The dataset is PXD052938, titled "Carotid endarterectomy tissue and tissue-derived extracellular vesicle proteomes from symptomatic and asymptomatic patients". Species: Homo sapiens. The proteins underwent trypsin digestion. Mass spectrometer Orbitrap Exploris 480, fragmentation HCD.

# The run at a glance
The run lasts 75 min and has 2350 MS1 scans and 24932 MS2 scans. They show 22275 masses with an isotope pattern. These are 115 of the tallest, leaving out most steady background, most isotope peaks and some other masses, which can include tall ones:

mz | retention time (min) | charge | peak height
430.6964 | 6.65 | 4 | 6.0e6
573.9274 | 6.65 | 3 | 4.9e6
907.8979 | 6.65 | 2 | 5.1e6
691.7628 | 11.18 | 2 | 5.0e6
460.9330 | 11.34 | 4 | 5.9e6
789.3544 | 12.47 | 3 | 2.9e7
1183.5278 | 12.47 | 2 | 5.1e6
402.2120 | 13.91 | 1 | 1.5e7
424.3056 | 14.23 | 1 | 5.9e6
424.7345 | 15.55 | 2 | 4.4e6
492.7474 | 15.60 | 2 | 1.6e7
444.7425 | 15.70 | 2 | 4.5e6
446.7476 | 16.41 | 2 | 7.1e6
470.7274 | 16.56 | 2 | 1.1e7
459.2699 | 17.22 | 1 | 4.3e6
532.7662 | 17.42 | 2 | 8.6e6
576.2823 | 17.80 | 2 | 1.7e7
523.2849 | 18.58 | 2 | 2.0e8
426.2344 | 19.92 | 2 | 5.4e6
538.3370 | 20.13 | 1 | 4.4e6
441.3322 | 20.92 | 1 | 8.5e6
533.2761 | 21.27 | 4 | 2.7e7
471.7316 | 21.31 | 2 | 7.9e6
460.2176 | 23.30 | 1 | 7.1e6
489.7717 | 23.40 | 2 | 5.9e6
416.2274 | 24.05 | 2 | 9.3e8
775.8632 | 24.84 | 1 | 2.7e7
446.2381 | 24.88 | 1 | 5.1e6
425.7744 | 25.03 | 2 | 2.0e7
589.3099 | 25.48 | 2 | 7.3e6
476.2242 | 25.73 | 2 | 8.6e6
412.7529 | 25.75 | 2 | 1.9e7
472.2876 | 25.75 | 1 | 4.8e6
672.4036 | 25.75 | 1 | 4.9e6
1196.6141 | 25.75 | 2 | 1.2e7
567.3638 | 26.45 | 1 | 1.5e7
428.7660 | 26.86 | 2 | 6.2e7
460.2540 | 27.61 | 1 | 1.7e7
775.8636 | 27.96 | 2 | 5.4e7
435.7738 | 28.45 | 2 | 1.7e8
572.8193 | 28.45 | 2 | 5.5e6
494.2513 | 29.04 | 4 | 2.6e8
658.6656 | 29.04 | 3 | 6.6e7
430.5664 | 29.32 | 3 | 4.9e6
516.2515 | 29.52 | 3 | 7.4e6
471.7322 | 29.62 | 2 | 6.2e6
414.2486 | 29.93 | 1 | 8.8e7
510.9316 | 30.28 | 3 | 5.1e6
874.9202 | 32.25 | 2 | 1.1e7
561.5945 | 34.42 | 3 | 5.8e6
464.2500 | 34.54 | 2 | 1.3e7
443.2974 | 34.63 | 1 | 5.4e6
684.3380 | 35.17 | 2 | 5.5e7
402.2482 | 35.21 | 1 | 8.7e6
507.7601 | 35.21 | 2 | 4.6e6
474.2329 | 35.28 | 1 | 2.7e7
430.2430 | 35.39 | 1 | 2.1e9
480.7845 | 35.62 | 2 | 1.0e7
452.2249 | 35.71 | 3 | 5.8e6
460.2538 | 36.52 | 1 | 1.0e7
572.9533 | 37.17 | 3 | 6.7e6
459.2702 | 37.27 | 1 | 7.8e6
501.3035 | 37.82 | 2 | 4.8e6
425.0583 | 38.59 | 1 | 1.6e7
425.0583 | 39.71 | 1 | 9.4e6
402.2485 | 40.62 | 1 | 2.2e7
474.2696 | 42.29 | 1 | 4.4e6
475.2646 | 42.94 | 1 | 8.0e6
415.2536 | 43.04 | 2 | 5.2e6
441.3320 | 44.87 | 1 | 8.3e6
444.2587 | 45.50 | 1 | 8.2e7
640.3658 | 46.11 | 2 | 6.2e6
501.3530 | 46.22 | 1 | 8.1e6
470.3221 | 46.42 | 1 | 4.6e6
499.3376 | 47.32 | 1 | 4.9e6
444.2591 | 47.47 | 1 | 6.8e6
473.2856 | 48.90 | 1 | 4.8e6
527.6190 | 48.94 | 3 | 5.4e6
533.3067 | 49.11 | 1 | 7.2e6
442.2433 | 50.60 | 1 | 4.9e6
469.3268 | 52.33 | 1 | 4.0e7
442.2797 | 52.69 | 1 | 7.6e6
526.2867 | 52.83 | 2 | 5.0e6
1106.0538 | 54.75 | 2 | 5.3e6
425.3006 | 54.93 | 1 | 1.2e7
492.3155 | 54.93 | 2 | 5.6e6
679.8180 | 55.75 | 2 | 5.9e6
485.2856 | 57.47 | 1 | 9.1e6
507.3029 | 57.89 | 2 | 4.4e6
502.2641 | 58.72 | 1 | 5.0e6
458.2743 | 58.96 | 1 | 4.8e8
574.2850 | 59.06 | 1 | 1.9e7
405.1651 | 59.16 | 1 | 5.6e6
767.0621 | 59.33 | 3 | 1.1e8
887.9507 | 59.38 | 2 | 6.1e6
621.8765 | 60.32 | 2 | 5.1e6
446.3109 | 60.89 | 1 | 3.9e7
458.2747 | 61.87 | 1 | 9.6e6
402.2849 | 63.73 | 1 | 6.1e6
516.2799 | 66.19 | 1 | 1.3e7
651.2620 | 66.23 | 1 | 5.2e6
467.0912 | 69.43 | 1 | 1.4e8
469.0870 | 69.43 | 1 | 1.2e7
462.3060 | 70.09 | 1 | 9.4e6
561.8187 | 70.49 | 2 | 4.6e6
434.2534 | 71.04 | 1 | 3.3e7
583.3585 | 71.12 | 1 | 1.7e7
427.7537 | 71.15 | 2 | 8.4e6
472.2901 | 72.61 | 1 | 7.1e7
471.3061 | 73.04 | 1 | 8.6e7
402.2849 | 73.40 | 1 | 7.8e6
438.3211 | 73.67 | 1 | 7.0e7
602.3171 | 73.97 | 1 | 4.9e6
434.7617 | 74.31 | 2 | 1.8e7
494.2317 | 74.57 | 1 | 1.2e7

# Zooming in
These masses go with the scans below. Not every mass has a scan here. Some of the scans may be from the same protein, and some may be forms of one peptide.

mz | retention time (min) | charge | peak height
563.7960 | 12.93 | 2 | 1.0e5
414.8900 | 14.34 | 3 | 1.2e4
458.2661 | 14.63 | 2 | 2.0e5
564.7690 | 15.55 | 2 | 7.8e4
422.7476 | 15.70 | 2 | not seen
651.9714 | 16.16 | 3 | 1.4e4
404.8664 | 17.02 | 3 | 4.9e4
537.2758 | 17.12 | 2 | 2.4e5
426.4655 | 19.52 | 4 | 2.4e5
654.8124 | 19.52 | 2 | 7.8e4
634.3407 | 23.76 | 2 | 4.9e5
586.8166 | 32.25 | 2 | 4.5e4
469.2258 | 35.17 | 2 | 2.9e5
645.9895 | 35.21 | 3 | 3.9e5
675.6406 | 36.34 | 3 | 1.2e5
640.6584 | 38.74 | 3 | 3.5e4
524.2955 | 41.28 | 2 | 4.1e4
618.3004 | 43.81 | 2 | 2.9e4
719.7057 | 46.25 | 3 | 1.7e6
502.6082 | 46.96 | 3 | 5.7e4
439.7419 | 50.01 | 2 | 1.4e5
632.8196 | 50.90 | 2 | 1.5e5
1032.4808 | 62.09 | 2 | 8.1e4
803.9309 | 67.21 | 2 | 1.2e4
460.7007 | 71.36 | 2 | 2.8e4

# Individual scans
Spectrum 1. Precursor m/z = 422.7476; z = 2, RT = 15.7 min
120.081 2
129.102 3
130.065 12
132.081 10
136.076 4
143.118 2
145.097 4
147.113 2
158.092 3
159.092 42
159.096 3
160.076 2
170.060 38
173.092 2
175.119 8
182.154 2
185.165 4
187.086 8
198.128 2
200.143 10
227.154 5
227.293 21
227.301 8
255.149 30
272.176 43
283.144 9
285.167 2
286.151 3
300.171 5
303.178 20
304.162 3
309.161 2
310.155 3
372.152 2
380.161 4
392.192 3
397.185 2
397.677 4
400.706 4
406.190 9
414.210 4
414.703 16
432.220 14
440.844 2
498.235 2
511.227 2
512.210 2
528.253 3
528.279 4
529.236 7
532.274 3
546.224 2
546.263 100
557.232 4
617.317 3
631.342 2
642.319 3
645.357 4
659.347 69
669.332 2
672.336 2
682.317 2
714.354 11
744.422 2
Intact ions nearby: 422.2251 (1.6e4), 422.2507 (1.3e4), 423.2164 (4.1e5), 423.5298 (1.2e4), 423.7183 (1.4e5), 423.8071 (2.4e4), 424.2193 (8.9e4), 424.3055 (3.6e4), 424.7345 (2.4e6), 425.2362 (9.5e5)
Suggested sequence: KAIEVER, about even
From: Guanylate-binding protein 2 (GBP2, P32456), if the peptide is right
Matched peaks: 158.09 = y1-NH3+, 175.12 = y1+, 286.15 = y2-H2O+, 304.16 = y2+, 532.27 = y4+, 645.36 = y5+

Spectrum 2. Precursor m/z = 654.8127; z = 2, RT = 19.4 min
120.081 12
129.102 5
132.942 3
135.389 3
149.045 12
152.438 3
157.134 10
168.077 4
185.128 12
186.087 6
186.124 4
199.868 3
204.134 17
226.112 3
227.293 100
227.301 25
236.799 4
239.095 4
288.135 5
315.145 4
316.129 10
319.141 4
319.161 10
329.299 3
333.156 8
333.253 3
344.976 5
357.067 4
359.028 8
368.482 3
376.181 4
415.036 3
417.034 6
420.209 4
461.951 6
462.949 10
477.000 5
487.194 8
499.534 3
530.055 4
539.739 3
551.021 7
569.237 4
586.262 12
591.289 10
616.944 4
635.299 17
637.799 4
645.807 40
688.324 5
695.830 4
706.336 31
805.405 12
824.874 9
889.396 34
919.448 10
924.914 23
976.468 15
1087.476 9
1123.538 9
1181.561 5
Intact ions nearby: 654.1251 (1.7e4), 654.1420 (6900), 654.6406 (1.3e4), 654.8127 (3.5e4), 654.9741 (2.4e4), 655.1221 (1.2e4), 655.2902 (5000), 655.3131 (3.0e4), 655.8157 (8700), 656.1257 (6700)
Suggested sequence: QGFGNVATNTDGK, almost certain
From: Fibrinogen beta chain (FGB, P02675)
Matched peaks: 120.08 = immonium F, 129.10 = y1-H2O+, 168.08 = b2-H2O+, 186.09 = b2+, 186.12 = y2-H2O+, 204.13 = y2+, 315.15 = b3-H2O+, 316.13 = b3-NH3+, 319.14 = FGN internal, 319.16 = y3+, 333.16 = b3+, 420.21 = y4+, 487.19 = b5-NH3+, 586.26 = b6-NH3+, 635.30 = y6+, 645.81 = precursor-H2O++, 688.32 = y7-H2O+, 706.34 = y7+, 805.41 = y8+, 919.45 = y9+, 976.47 = y10+, 1087.48 = b11-H2O+, 1123.54 = y11+

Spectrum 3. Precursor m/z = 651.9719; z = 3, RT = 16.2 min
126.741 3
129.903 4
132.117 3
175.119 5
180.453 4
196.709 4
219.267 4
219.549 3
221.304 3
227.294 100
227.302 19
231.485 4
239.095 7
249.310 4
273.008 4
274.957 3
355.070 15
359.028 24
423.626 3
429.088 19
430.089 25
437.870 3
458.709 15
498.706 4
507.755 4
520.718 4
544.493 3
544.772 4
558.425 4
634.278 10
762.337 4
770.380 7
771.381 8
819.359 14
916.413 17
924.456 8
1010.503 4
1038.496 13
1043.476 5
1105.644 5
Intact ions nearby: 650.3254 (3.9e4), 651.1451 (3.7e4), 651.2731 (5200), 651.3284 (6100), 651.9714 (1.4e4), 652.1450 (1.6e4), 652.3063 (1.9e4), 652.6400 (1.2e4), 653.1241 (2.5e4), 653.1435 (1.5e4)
Suggested sequence: GDVGIRGDPGNPGQDSQER, highly likely
From: Collagen alpha-3(VI) chain (COL6A3, P12111)
Matched peaks: 175.12 = y1+, 458.71 = y8++, 634.28 = y5+, 762.34 = y6+, 770.38 = b8+, 819.36 = y7+, 916.41 = y8+, 924.46 = b10+, 1010.50 = a11+, 1038.50 = b11+

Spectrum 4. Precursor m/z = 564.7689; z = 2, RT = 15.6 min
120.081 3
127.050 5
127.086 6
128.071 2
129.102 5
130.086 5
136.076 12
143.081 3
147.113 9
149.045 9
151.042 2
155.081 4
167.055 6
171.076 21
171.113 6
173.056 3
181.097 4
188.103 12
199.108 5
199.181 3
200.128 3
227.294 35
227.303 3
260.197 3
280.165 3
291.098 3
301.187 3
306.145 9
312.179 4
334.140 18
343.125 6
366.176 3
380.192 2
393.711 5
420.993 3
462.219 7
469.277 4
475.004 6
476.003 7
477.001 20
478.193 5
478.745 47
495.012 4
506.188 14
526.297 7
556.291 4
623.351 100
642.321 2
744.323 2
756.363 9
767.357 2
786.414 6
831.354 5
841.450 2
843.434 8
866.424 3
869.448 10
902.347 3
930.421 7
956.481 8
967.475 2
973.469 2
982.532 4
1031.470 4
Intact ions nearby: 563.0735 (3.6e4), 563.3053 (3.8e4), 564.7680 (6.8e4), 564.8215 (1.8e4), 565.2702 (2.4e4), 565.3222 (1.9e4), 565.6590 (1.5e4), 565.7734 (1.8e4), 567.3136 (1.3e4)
Suggested sequence: GDP[Oxidation]GYPGPAGPK, highly likely
From: Collagen alpha-3(VI) chain (COL6A3, P12111)
Matched peaks: 127.09 = PG-CO internal, 129.10 = y1-H2O+, 130.09 = y1-NH3+, 136.08 = immonium Y, 143.08 = P[Oxidation]G-CO internal, 147.11 = y1+, 155.08 = PG internal, 171.08 = P[Oxidation]G internal, 173.06 = b2+, 301.19 = y3+, 312.18 = y7++, 334.14 = P[Oxidation]GY internal, 343.13 = b4+, 380.19 = PGPAG internal, 393.71 = y8++, 469.28 = y5+, 478.19 = a5+, 478.75 = y10++, 506.19 = b5+, 526.30 = y6+, 623.35 = y7+, 786.41 = y8+, 843.43 = y9+, 956.48 = y10+

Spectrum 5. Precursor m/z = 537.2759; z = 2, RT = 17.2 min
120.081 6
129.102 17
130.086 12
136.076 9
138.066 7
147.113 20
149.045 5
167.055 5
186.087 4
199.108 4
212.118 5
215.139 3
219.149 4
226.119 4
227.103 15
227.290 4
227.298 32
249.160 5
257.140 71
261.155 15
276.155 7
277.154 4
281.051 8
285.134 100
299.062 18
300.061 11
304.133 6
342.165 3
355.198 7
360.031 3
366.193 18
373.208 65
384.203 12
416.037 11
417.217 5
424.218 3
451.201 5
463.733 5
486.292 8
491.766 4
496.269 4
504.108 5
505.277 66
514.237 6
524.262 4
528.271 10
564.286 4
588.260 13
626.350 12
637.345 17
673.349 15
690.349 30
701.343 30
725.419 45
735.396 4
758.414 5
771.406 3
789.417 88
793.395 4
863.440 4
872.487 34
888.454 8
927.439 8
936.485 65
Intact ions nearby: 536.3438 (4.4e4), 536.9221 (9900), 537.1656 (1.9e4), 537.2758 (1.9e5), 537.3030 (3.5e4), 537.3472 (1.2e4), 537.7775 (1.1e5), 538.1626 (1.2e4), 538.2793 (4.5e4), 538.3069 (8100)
Suggested sequence: HFVGM[Oxidation]LPEK, almost certain
From: Destrin (DSTN, P60981)
Matched peaks: 120.08 = immonium F, 129.10 = y1-H2O+, 130.09 = y1-NH3+, 147.11 = y1+, 199.11 = PE-CO internal, 227.10 = PE internal, 257.14 = a2+, 276.16 = y2+, 285.13 = b2+, 304.13 = VGM[Oxidation] internal, 355.20 = y3-H2O+, 366.19 = b3-H2O+, 373.21 = y3+, 384.20 = b3+, 417.22 = VGM[Oxidation]L internal, 451.20 = FVGM[Oxidation] internal, 486.29 = y4+, 505.28 = precursor-CH4SO++, 524.26 = b5-CH4SO+, 528.27 = precursor-H2O++, 588.26 = b5+, 626.35 = y6-CH4SO+, 637.35 = b6-CH4SO+, 673.35 = a6+, 690.35 = y6+, 701.34 = b6+, 725.42 = y7-CH4SO+, 771.41 = y7-H2O+, 789.42 = y7+, 863.44 = b8-CH4SO+, 872.49 = y8-CH4SO+, 927.44 = b8+, 936.49 = y8+

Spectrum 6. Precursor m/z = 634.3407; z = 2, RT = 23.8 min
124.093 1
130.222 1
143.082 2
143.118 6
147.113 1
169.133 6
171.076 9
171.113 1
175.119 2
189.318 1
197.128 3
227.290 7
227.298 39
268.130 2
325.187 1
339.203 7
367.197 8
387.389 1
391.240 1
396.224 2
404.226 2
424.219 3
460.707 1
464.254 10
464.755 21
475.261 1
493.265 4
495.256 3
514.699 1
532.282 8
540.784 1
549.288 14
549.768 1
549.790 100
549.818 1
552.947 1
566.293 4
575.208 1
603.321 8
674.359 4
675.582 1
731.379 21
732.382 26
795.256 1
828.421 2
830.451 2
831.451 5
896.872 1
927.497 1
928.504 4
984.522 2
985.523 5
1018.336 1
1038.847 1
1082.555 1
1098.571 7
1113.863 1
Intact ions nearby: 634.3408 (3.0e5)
Suggested sequence: QLPPSAATVNNR, about even
From: Spermatogenesis-associated protein 20 (SPATA20, Q8TB22), if the peptide is right
Matched peaks: 175.12 = y1+, 339.20 = b3+, 603.32 = y5+, 674.36 = y6+

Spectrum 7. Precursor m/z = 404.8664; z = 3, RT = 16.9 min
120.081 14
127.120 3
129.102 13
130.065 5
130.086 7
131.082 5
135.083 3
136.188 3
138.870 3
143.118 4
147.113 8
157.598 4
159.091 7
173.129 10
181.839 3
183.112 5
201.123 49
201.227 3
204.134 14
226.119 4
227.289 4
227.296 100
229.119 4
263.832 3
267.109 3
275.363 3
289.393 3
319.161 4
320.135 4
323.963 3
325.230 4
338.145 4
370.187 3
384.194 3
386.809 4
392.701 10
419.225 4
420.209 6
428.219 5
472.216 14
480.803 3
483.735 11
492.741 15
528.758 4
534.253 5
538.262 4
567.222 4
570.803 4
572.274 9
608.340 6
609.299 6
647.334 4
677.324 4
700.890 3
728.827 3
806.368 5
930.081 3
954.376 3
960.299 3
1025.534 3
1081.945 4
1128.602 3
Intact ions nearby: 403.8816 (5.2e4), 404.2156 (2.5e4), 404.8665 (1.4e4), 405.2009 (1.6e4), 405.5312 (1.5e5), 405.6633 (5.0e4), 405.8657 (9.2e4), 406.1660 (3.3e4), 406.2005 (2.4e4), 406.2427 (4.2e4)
Suggested sequence: DLEAHIDSANK, almost certain
From: Myosin-9 (MYH9, P35579)
Matched peaks: 129.10 = y1-H2O+, 130.09 = y1-NH3+, 131.08 = y2++, 147.11 = y1+, 201.12 = a2+, 229.12 = b2+, 320.14 = EAH-H2O internal, 338.15 = EAH internal, 392.70 = y7++, 419.23 = y4+, 428.22 = y8++, 483.74 = y9-H2O++, 492.74 = y9++, 534.25 = y5+, 647.33 = y6+

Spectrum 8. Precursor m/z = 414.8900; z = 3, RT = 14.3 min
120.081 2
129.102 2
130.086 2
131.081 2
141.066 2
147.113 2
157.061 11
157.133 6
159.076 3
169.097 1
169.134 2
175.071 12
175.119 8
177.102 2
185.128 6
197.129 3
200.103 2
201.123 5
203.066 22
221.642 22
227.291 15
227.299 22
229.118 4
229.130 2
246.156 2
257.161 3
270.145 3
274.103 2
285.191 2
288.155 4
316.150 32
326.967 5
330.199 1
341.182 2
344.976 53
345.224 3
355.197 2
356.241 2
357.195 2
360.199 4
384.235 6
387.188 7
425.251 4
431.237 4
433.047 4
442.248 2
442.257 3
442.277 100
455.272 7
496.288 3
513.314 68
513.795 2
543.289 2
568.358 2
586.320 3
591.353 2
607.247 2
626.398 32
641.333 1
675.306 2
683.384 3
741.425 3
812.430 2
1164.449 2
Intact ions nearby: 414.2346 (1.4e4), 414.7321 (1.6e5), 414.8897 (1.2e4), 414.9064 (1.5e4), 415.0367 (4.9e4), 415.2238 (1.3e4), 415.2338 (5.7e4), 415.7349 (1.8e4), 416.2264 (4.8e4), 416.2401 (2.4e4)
Suggested sequence: RNLALDEAGQR, highly likely
From: Plasma membrane ascorbate-dependent reductase CYBRD1 (CYBRD1, Q53TN4)
Matched peaks: 175.12 = y1+, 356.24 = a3+, 360.20 = y3+, 384.24 = b3+, 431.24 = y4+, 455.27 = b4+, 568.36 = b5+, 675.31 = y6+, 683.38 = b6+, 812.43 = b7+

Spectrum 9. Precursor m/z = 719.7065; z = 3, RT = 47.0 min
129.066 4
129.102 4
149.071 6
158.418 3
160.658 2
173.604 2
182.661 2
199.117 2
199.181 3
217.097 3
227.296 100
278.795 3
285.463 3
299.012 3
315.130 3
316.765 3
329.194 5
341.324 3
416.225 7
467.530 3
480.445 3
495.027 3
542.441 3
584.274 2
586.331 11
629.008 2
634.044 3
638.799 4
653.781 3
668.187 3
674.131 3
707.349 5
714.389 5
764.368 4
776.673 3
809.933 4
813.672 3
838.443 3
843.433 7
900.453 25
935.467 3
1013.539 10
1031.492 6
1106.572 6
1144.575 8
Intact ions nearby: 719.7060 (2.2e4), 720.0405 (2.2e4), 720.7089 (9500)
Suggested sequence: GAQGPAGPAGPP[Oxidation]GLIGEQGISGPR, more likely than not
From: Collagen alpha-3(VI) chain (COL6A3, P12111), if the peptide is right
Matched peaks: 129.07 = b2+, 315.13 = GEQ internal, 329.19 = y3+, 416.23 = y4+, 586.33 = y6+, 707.35 = b9+, 714.39 = y7+, 764.37 = b10+, 809.93 = y17++, 838.44 = y18++, 843.43 = y8+, 900.45 = y9+, 1013.54 = y10+, 1031.49 = b13+, 1144.58 = b14+

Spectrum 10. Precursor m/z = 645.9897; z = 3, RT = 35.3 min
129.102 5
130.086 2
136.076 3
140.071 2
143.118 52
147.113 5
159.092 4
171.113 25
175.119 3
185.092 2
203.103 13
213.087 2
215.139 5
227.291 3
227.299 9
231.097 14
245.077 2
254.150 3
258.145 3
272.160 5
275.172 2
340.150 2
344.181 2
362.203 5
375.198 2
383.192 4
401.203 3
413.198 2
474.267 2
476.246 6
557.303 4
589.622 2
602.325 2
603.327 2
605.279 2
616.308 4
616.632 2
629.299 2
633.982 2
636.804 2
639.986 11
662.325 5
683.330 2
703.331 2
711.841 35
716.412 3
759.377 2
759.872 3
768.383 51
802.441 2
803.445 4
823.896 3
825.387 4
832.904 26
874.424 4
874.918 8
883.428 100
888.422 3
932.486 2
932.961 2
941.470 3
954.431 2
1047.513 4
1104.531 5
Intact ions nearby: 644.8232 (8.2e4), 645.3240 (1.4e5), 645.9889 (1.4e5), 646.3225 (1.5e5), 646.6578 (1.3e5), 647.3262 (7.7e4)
Suggested sequence: AVTELGRP[Oxidation]AAEYWNSQK, more likely than not
From: HLA class II histocompatibility antigen, DP beta 1 chain (HLA-DPB1, P04440), if the peptide is right
Matched peaks: 129.10 = y1-H2O+, 130.09 = y1-NH3+, 136.08 = immonium Y, 143.12 = a2+, 147.11 = y1+, 159.09 = immonium W, 171.11 = b2+, 185.09 = P[Oxidation]A internal, 203.10 = TE-CO internal, 213.09 = TE-H2O internal, 231.10 = TE internal, 254.15 = b3-H2O+, 258.15 = y2-NH3+, 272.16 = b3+, 275.17 = y2+, 344.18 = TEL internal, 362.20 = y3+, 383.19 = b4-H2O+, 401.20 = b4+, 413.20 = y6++, 476.25 = y4+, 605.28 = y10++, 639.99 = precursor-H2O+++, 662.33 = y5+, 683.33 = y11++, 703.33 = y12-NH3++, 711.84 = y12++, 759.38 = y13-H2O++, 759.87 = y13-NH3++, 768.38 = y13++, 823.90 = y14-H2O++, 825.39 = y6+, 832.90 = y14++, 874.42 = y15-H2O++, 874.92 = y15-NH3++, 883.43 = y15++, 932.96 = y16++, 954.43 = y7+

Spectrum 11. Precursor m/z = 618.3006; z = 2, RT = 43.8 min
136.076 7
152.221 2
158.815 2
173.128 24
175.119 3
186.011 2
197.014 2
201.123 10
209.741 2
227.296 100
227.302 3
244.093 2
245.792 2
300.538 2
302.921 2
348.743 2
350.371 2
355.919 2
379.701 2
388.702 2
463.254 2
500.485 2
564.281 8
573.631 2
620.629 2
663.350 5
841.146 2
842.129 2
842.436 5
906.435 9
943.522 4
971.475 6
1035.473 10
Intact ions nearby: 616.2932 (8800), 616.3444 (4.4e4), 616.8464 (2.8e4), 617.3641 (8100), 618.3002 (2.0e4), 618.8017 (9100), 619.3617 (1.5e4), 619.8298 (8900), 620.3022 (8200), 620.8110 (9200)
Suggested sequence: SLEDQVEM[Oxidation]LR, almost certain
From: Glucosidase 2 subunit beta (PRKCSH, P14314)
Matched peaks: 173.13 = a2+, 175.12 = y1+, 201.12 = b2+, 564.28 = y4+, 663.35 = y5+, 842.44 = y7-CH4SO+, 906.44 = y7+, 971.48 = y8-CH4SO+, 1035.47 = y8+

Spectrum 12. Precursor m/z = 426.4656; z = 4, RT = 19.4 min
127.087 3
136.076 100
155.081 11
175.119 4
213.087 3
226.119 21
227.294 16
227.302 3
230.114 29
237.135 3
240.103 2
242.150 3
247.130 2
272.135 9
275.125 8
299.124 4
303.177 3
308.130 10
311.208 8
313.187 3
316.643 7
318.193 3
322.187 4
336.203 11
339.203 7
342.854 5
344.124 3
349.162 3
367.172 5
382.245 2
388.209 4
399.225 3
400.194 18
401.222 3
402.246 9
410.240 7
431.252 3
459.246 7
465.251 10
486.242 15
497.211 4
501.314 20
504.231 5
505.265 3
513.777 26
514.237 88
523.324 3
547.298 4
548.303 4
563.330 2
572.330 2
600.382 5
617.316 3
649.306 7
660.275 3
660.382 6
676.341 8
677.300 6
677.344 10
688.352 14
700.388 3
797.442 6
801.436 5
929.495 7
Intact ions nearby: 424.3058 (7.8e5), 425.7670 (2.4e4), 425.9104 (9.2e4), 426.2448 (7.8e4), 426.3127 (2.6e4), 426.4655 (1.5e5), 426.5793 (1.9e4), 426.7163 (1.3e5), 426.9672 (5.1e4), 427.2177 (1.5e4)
Suggested sequence: RDQNYPGAIAIHHPN, almost certain
From: Protease 1 (P15636, Achromobacter lyticus), a common contaminant
Matched peaks: 127.09 = PG-CO internal, 136.08 = immonium Y, 155.08 = PG internal, 213.09 = y2-NH3+, 226.12 = PGA internal, 230.11 = y2+, 242.15 = GAI internal, 247.13 = HH-CO internal, 272.14 = b2+, 275.13 = HH internal, 313.19 = GAIA internal, 322.19 = AIH internal, 339.20 = PGAI internal, 342.85 = y10+++, 349.16 = y3-H2O+, 367.17 = y3+, 388.21 = IHH internal, 400.19 = b3+, 401.22 = y7++, 410.24 = PGAIA internal, 459.25 = AIHH internal, 465.25 = y9++, 486.24 = a4+, 497.21 = b4-NH3+, 504.23 = y4+, 505.27 = y10-NH3++, 513.78 = y10++, 514.24 = b4+, 523.32 = PGAIAI internal, 617.32 = y5+, 649.31 = a5+, 660.28 = b5-NH3+, 677.30 = b5+, 688.35 = y6+, 801.44 = y7+, 929.50 = y9+

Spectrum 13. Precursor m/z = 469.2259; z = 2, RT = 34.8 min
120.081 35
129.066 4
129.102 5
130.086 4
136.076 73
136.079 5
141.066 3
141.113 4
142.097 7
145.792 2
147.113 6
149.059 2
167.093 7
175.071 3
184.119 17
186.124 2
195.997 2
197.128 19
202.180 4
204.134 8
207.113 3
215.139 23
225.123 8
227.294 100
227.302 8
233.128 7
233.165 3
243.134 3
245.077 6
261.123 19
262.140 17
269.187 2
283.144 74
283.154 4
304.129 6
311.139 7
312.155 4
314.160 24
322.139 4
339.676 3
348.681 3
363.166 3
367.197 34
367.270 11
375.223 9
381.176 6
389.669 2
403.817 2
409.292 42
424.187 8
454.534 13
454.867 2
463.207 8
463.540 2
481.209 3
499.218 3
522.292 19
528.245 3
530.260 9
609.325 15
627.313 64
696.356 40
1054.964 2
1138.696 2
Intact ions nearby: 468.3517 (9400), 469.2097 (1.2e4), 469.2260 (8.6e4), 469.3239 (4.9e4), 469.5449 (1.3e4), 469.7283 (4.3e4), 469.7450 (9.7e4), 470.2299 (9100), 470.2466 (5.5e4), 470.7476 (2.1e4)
Suggested sequence: YFPYYGK, almost certain
From: Sodium/potassium-transporting ATPase subunit beta-3 (ATP1B3, P54709) (or a close relative)
Matched peaks: 120.08 = immonium F, 129.10 = y1-H2O+, 130.09 = y1-NH3+, 136.08 = immonium Y, 147.11 = y1+, 186.12 = y2-H2O+, 204.13 = y2+, 233.13 = PY-CO internal, 261.12 = PY internal, 283.14 = a2+, 311.14 = b2+, 314.16 = y5++, 367.20 = y3+, 424.19 = PYY internal, 481.21 = PYYG internal, 530.26 = y4+, 627.31 = y5+
Probable second peptide in the scan: ELSSFIDK (2+, m/z 469.74): 243.13 = b2+, 262.14 = y2+, 375.22 = y3+, 522.29 = y4+, 609.33 = y5+, 696.36 = y6+

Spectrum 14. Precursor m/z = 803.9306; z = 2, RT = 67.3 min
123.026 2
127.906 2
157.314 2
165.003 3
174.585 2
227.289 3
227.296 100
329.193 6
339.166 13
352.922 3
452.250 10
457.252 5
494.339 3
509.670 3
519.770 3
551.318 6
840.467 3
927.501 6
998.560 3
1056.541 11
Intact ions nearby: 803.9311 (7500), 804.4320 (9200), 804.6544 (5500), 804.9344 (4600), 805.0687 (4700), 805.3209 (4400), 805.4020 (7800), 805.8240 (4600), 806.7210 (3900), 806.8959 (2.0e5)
Suggested sequence: unidentified

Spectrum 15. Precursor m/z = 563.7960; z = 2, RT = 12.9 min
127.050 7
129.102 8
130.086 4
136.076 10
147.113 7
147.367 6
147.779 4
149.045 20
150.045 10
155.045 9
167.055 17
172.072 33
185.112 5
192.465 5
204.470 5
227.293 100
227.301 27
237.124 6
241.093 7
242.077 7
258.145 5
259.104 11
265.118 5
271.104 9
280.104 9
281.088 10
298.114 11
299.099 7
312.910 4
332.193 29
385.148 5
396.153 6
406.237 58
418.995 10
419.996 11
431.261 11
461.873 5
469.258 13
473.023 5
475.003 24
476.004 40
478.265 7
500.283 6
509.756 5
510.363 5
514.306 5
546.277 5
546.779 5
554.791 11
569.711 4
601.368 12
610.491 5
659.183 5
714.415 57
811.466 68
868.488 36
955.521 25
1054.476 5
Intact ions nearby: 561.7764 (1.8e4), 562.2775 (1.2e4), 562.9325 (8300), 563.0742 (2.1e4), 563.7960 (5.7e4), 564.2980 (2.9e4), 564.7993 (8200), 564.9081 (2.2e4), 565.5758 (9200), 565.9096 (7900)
Suggested sequence: GNSGPP[Oxidation]GIVGQK, more likely than not
From: Collagen alpha-3(VI) chain (COL6A3, P12111), if the peptide is right
Matched peaks: 129.10 = y1-H2O+, 130.09 = y1-NH3+, 147.11 = y1+, 155.05 = b2-NH3+, 172.07 = b2+, 241.09 = b3-H2O+, 242.08 = b3-NH3+, 258.15 = y2-NH3+, 259.10 = b3+, 298.11 = b4-H2O+, 299.10 = b4-NH3+, 332.19 = y3+, 396.15 = b5-NH3+, 406.24 = y8++, 431.26 = y4+, 469.26 = y10-H2O++, 478.27 = y10++, 554.79 = precursor-H2O++, 601.37 = y6+, 714.42 = y7+, 811.47 = y8+, 868.49 = y9+, 955.52 = y10+

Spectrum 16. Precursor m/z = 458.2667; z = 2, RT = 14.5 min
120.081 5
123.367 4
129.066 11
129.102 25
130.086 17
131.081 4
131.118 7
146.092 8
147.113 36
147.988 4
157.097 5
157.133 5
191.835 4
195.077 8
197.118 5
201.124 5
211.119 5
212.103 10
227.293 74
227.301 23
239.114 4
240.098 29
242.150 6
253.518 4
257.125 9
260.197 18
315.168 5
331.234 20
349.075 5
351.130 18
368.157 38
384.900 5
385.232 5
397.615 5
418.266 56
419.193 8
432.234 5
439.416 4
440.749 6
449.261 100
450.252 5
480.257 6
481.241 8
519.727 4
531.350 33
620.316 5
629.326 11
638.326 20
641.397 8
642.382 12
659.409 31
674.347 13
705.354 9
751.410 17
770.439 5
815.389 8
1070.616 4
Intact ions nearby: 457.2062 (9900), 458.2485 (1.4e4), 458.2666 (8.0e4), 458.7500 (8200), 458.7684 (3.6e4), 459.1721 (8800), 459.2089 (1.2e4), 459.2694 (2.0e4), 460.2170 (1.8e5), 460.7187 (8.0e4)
Suggested sequence: QQQLSALK, almost certain
From: Myosin-10 (MYH10, P35580)
Matched peaks: 129.10 = y1-H2O+, 130.09 = y1-NH3+, 147.11 = y1+, 201.12 = y4-NH3++, 239.11 = b2-H2O+, 240.10 = b2-NH3+, 242.15 = QL internal, 257.13 = b2+, 260.20 = y2+, 331.23 = y3+, 368.16 = b3-NH3+, 385.23 = y7-H2O++, 418.27 = y4+, 449.26 = precursor-H2O++, 480.26 = b4-H2O+, 481.24 = b4-NH3+, 531.35 = y5+, 638.33 = b6-H2O+, 641.40 = y6-H2O+, 642.38 = y6-NH3+, 659.41 = y6+, 751.41 = b7-H2O+, 770.44 = y7-NH3+

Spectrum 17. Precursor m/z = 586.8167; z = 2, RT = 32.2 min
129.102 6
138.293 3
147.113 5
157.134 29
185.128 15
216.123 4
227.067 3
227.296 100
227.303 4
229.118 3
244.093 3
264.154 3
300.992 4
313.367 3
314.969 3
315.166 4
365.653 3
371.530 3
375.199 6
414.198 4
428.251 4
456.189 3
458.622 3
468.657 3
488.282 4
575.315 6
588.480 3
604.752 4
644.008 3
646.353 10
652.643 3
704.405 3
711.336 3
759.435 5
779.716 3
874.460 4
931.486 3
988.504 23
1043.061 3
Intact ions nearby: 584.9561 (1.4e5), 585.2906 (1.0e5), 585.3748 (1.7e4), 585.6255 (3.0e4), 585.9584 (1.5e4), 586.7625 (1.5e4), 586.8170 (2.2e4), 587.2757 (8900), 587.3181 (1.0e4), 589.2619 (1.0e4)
Suggested sequence: ALGGDLASINNK, almost certain
From: Macrophage mannose receptor 1 (MRC1, P22897)
Matched peaks: 129.10 = y1-H2O+, 147.11 = y1+, 157.13 = a2+, 185.13 = b2+, 315.17 = y6-NH3++, 375.20 = y3+, 414.20 = b5+, 488.28 = y4+, 575.32 = y5+, 646.35 = y6+, 759.44 = y7+, 874.46 = y8+, 931.49 = y9+, 988.50 = y10+

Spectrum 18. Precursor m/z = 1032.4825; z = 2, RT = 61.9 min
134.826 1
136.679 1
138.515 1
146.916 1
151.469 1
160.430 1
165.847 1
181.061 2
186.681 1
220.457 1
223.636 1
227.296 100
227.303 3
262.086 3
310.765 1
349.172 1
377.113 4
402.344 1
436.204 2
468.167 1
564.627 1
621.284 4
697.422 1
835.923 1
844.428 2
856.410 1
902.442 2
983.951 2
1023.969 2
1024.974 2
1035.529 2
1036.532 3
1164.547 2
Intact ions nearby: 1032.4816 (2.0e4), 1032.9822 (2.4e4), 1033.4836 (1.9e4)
Suggested sequence: NM[Oxidation]DPLNDNVTSLLNASSDK, highly likely
From: Myosin-11 (MYH11, P35749)
Matched peaks: 262.09 = b2+, 349.17 = y3+, 377.11 = b3+, 436.20 = y4+, 621.28 = y6+, 835.92 = y16-NH3++, 844.43 = y16++, 1023.97 = precursor-NH3++, 1035.53 = y10+, 1036.53 = y10+ isotope

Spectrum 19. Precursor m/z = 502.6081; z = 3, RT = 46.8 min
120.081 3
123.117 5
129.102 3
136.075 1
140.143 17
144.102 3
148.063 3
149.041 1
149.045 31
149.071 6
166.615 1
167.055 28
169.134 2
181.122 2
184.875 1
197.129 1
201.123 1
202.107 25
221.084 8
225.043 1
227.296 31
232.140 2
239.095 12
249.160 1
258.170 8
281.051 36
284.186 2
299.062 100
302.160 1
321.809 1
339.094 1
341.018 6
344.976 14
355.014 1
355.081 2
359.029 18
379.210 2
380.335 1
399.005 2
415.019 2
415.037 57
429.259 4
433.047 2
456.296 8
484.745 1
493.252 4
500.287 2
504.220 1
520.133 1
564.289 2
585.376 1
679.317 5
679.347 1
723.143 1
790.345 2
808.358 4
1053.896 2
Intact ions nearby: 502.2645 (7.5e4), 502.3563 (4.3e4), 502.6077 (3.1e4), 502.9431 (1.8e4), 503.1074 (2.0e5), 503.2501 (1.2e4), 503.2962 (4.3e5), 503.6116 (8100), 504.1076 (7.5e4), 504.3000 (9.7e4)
Suggested sequence: IKPVFIEDANFGR, highly likely
From: Voltage-dependent calcium channel subunit alpha-2/delta-1 (CACNA2D1, P54289)
Matched peaks: 120.08 = immonium F, 232.14 = y2+, 284.19 = b5-H2O++, 379.21 = y3+, 493.25 = y4+, 564.29 = y5+, 585.38 = b5+, 679.32 = y6+, 790.35 = y7-H2O+, 808.36 = y7+

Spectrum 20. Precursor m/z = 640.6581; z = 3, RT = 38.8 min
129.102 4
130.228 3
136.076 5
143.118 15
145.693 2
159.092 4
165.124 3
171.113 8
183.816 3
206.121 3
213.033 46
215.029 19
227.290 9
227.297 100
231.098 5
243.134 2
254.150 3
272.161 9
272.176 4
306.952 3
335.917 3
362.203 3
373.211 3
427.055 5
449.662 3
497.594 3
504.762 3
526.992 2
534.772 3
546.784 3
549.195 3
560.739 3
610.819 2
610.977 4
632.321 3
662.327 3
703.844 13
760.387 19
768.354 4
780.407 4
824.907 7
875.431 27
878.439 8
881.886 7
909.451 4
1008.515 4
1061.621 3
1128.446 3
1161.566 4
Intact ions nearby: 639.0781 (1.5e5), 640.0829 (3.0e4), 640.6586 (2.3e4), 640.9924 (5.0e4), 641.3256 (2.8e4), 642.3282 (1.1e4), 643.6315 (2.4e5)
Suggested sequence: AVTELGRPAAEYWNSQK, highly likely
From: HLA class II histocompatibility antigen, DP beta 1 chain (HLA-DPB1, P04440)
Matched peaks: 129.10 = y1-H2O+, 136.08 = immonium Y, 143.12 = a2+, 159.09 = immonium W, 171.11 = b2+, 254.15 = b3-H2O+, 272.16 = b3+, 362.20 = y3+, 662.33 = y5+, 703.84 = y12++, 760.39 = y13++, 824.91 = y14++, 875.43 = y15++

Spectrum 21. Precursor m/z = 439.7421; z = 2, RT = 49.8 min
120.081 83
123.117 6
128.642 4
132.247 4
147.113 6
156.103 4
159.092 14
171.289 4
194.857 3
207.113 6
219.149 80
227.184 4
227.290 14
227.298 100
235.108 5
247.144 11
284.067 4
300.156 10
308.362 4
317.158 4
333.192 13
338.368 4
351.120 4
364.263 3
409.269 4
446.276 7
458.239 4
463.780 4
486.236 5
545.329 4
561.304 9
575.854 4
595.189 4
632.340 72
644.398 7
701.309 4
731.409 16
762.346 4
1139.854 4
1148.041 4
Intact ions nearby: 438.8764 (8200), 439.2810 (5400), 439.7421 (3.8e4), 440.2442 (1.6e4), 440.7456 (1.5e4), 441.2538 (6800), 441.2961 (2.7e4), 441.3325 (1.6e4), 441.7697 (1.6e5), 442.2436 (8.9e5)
Suggested sequence: FVADLWK, almost certain
From: Myosin-11 (MYH11, P35749)
Matched peaks: 120.08 = immonium F, 147.11 = y1+, 159.09 = immonium W, 219.15 = a2+, 247.14 = b2+, 300.16 = ADL internal, 333.19 = y2+, 446.28 = y3+, 486.24 = ADLW internal, 561.30 = y4+, 632.34 = y5+, 731.41 = y6+

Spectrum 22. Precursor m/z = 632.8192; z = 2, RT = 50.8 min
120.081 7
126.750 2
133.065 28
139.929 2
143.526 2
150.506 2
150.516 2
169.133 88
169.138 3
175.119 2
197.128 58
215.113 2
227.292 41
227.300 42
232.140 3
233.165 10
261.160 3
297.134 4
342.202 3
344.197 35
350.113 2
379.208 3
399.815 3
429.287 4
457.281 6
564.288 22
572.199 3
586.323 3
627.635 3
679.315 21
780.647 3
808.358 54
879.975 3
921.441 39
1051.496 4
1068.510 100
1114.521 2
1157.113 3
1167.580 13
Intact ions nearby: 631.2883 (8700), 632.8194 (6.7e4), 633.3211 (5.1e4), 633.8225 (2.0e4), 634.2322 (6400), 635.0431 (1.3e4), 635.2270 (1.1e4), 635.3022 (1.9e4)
Compared with scan 19, the neutral mass is about 241.18 Da lighter. Recurring here: that scan's y2+, y3+, y5+, y6+ and y7+. Moved by the same mass: scan 19's b5+ to 344.20 (b3+ here).
Suggested sequence: PVFIEDANFGR, almost certain
From: Voltage-dependent calcium channel subunit alpha-2/delta-1 (CACNA2D1, P54289)
Matched peaks: 120.08 = immonium F, 169.13 = a2+, 175.12 = y1+, 197.13 = b2+, 215.11 = y2-NH3+, 232.14 = y2+, 233.17 = FI-CO internal, 261.16 = FI internal, 344.20 = b3+, 379.21 = y3+, 429.29 = a4+, 457.28 = b4+, 564.29 = y5+, 586.32 = b5+, 679.32 = y6+, 808.36 = y7+, 921.44 = y8+, 1068.51 = y9+, 1167.58 = y10+

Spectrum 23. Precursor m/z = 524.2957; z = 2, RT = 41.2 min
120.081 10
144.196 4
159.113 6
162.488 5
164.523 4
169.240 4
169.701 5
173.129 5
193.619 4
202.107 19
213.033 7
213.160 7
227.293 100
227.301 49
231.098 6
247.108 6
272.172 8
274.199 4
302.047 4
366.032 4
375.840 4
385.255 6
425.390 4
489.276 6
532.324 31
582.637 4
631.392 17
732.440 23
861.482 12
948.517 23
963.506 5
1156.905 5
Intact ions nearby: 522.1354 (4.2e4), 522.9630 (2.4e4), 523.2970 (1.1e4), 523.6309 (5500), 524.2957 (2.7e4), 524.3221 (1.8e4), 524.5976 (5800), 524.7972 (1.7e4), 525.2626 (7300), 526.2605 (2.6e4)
Suggested sequence: VSETVFLPR, almost certain
From: HLA class II histocompatibility antigen, DR alpha chain (HLA-DRA, P01903)
Matched peaks: 120.08 = immonium F, 159.11 = a2+, 272.17 = y2+, 385.26 = y3+, 532.32 = y4+, 631.39 = y5+, 732.44 = y6+, 861.48 = y7+, 948.52 = y8+

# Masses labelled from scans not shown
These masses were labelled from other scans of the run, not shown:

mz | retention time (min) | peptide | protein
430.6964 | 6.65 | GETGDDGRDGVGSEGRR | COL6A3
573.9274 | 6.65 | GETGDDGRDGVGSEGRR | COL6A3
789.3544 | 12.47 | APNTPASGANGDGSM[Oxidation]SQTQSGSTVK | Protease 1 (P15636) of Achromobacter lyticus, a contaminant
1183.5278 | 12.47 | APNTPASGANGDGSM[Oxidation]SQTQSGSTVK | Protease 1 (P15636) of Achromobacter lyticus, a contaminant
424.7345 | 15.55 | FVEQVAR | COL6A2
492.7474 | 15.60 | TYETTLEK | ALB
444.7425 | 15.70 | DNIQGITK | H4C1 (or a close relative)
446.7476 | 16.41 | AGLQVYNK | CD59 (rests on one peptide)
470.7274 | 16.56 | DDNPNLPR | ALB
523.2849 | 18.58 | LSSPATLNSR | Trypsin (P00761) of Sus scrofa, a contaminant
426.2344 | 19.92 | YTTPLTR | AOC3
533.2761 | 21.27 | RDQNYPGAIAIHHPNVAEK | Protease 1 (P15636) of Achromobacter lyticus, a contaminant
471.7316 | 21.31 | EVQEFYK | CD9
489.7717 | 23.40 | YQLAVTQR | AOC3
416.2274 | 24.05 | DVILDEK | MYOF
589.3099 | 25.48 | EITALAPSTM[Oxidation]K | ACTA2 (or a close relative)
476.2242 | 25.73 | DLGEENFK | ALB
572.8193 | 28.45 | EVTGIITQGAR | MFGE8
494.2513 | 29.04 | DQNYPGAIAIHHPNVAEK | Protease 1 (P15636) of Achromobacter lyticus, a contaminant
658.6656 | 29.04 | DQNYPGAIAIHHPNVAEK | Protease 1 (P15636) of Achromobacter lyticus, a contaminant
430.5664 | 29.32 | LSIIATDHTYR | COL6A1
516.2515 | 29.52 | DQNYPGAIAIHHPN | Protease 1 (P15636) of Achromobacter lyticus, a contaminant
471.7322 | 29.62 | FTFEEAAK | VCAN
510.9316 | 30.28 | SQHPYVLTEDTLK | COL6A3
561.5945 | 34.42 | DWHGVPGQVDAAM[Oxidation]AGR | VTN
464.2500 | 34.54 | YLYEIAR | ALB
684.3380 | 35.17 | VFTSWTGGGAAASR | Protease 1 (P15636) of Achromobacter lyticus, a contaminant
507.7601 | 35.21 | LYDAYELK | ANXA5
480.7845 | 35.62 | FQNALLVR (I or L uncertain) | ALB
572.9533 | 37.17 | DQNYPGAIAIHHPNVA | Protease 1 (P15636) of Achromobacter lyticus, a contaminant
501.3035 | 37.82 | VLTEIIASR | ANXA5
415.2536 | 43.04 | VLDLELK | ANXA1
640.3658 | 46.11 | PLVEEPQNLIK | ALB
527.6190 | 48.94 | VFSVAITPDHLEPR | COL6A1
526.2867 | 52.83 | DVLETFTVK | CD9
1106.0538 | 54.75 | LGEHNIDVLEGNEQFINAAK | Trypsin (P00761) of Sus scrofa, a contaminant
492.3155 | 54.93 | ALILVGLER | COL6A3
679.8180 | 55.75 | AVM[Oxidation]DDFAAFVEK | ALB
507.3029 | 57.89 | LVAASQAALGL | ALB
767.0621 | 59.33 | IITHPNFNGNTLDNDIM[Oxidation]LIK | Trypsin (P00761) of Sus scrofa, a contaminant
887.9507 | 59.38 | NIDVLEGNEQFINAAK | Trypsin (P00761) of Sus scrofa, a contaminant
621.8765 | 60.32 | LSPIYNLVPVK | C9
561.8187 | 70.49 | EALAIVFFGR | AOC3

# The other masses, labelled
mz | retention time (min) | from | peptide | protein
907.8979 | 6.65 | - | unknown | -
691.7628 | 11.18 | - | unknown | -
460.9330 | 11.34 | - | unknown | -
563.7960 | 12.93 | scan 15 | GNSGPP[Oxidation]GIVGQK (uncertain) | COL6A3, if the peptide is right
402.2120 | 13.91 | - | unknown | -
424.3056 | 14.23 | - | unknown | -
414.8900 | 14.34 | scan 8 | RNLALDEAGQR | CYBRD1
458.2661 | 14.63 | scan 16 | QQQLSALK | MYH10
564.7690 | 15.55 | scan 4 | GDP[Oxidation]GYPGPAGPK | COL6A3
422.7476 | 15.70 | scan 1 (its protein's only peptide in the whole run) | KAIEVER (only a guess) | GBP2, if the peptide is right (rests on one peptide)
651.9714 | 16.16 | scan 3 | GDVGIRGDPGNPGQDSQER | COL6A3
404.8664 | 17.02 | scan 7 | DLEAHIDSANK | MYH9
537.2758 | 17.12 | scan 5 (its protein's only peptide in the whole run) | HFVGM[Oxidation]LPEK | DSTN (rests on one peptide)
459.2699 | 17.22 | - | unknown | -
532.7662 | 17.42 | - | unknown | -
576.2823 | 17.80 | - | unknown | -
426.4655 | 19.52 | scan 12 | RDQNYPGAIAIHHPN | Protease 1 (P15636) of Achromobacter lyticus, a contaminant
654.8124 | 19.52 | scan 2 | QGFGNVATNTDGK | FGB
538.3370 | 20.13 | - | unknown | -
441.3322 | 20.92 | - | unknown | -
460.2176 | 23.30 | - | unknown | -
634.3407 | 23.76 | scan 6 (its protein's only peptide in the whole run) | QLPPSAATVNNR (only a guess) | SPATA20, if the peptide is right (rests on one peptide)
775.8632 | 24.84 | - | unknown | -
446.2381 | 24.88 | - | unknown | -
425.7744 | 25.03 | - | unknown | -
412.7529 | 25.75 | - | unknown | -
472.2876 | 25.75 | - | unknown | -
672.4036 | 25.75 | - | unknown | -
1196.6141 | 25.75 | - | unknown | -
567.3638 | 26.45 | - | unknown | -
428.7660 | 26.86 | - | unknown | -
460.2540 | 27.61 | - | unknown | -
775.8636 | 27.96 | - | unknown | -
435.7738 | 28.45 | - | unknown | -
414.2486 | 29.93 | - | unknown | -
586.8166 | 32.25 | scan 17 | ALGGDLASINNK | MRC1
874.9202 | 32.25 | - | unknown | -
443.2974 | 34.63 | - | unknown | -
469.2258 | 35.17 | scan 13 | YFPYYGK | ATP1B3 (or a close relative)
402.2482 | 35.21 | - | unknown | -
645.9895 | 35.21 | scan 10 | AVTELGRP[Oxidation]AAEYWNSQK (uncertain) | HLA-DPB1, if the peptide is right
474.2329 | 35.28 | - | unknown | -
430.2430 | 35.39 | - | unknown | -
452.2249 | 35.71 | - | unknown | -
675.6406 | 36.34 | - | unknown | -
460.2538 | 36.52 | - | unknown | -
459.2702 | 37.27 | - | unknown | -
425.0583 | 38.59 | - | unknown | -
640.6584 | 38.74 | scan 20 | AVTELGRPAAEYWNSQK | HLA-DPB1
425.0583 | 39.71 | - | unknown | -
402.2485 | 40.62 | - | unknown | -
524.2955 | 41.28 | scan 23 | VSETVFLPR | HLA-DRA
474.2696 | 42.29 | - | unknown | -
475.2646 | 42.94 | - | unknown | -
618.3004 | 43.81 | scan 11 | SLEDQVEM[Oxidation]LR | PRKCSH
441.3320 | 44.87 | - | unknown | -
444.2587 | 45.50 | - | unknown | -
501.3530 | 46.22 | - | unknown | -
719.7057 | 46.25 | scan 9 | GAQGPAGPAGPP[Oxidation]GLIGEQGISGPR (uncertain) | COL6A3, if the peptide is right
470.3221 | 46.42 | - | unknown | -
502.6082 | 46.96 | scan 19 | IKPVFIEDANFGR | CACNA2D1
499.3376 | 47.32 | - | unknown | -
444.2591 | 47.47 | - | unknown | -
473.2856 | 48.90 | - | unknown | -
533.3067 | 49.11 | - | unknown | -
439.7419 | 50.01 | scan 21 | FVADLWK | MYH11
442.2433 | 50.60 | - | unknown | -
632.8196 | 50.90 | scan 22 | PVFIEDANFGR | CACNA2D1
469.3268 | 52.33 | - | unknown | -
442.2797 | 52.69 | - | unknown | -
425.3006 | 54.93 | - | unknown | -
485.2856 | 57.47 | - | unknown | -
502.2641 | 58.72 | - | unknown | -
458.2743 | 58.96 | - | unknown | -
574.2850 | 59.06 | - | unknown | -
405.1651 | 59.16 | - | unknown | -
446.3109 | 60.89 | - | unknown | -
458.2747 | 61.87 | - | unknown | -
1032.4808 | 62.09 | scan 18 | NM[Oxidation]DPLNDNVTSLLNASSDK | MYH11
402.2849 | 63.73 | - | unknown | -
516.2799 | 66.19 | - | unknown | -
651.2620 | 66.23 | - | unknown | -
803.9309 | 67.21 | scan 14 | unknown | -
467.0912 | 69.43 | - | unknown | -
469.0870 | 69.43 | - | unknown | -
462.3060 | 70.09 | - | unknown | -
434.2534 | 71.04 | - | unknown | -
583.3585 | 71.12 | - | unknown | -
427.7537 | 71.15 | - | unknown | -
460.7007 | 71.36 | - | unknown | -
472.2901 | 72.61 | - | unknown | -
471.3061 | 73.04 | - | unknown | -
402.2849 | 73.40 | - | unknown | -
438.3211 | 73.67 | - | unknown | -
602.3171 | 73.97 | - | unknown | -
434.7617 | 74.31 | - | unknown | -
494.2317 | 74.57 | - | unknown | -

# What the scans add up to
- Scans 3 and 4: 2 peptides of Collagen alpha-3(VI) chain (COL6A3, P12111). These scans cover residues 2149-2167 and 2356-2367 of its 3177 residues. Scans 9 and 15 may belong here too.
- Scans 18 and 21: 2 peptides of Myosin-11 (MYH11, P35749). These scans cover residues 595-620 of its 1972 residues.
- Scans 19 and 22: 2 peptides of Voltage-dependent calcium channel subunit alpha-2/delta-1 (CACNA2D1, P54289). These scans cover residues 145-157 of its 1103 residues.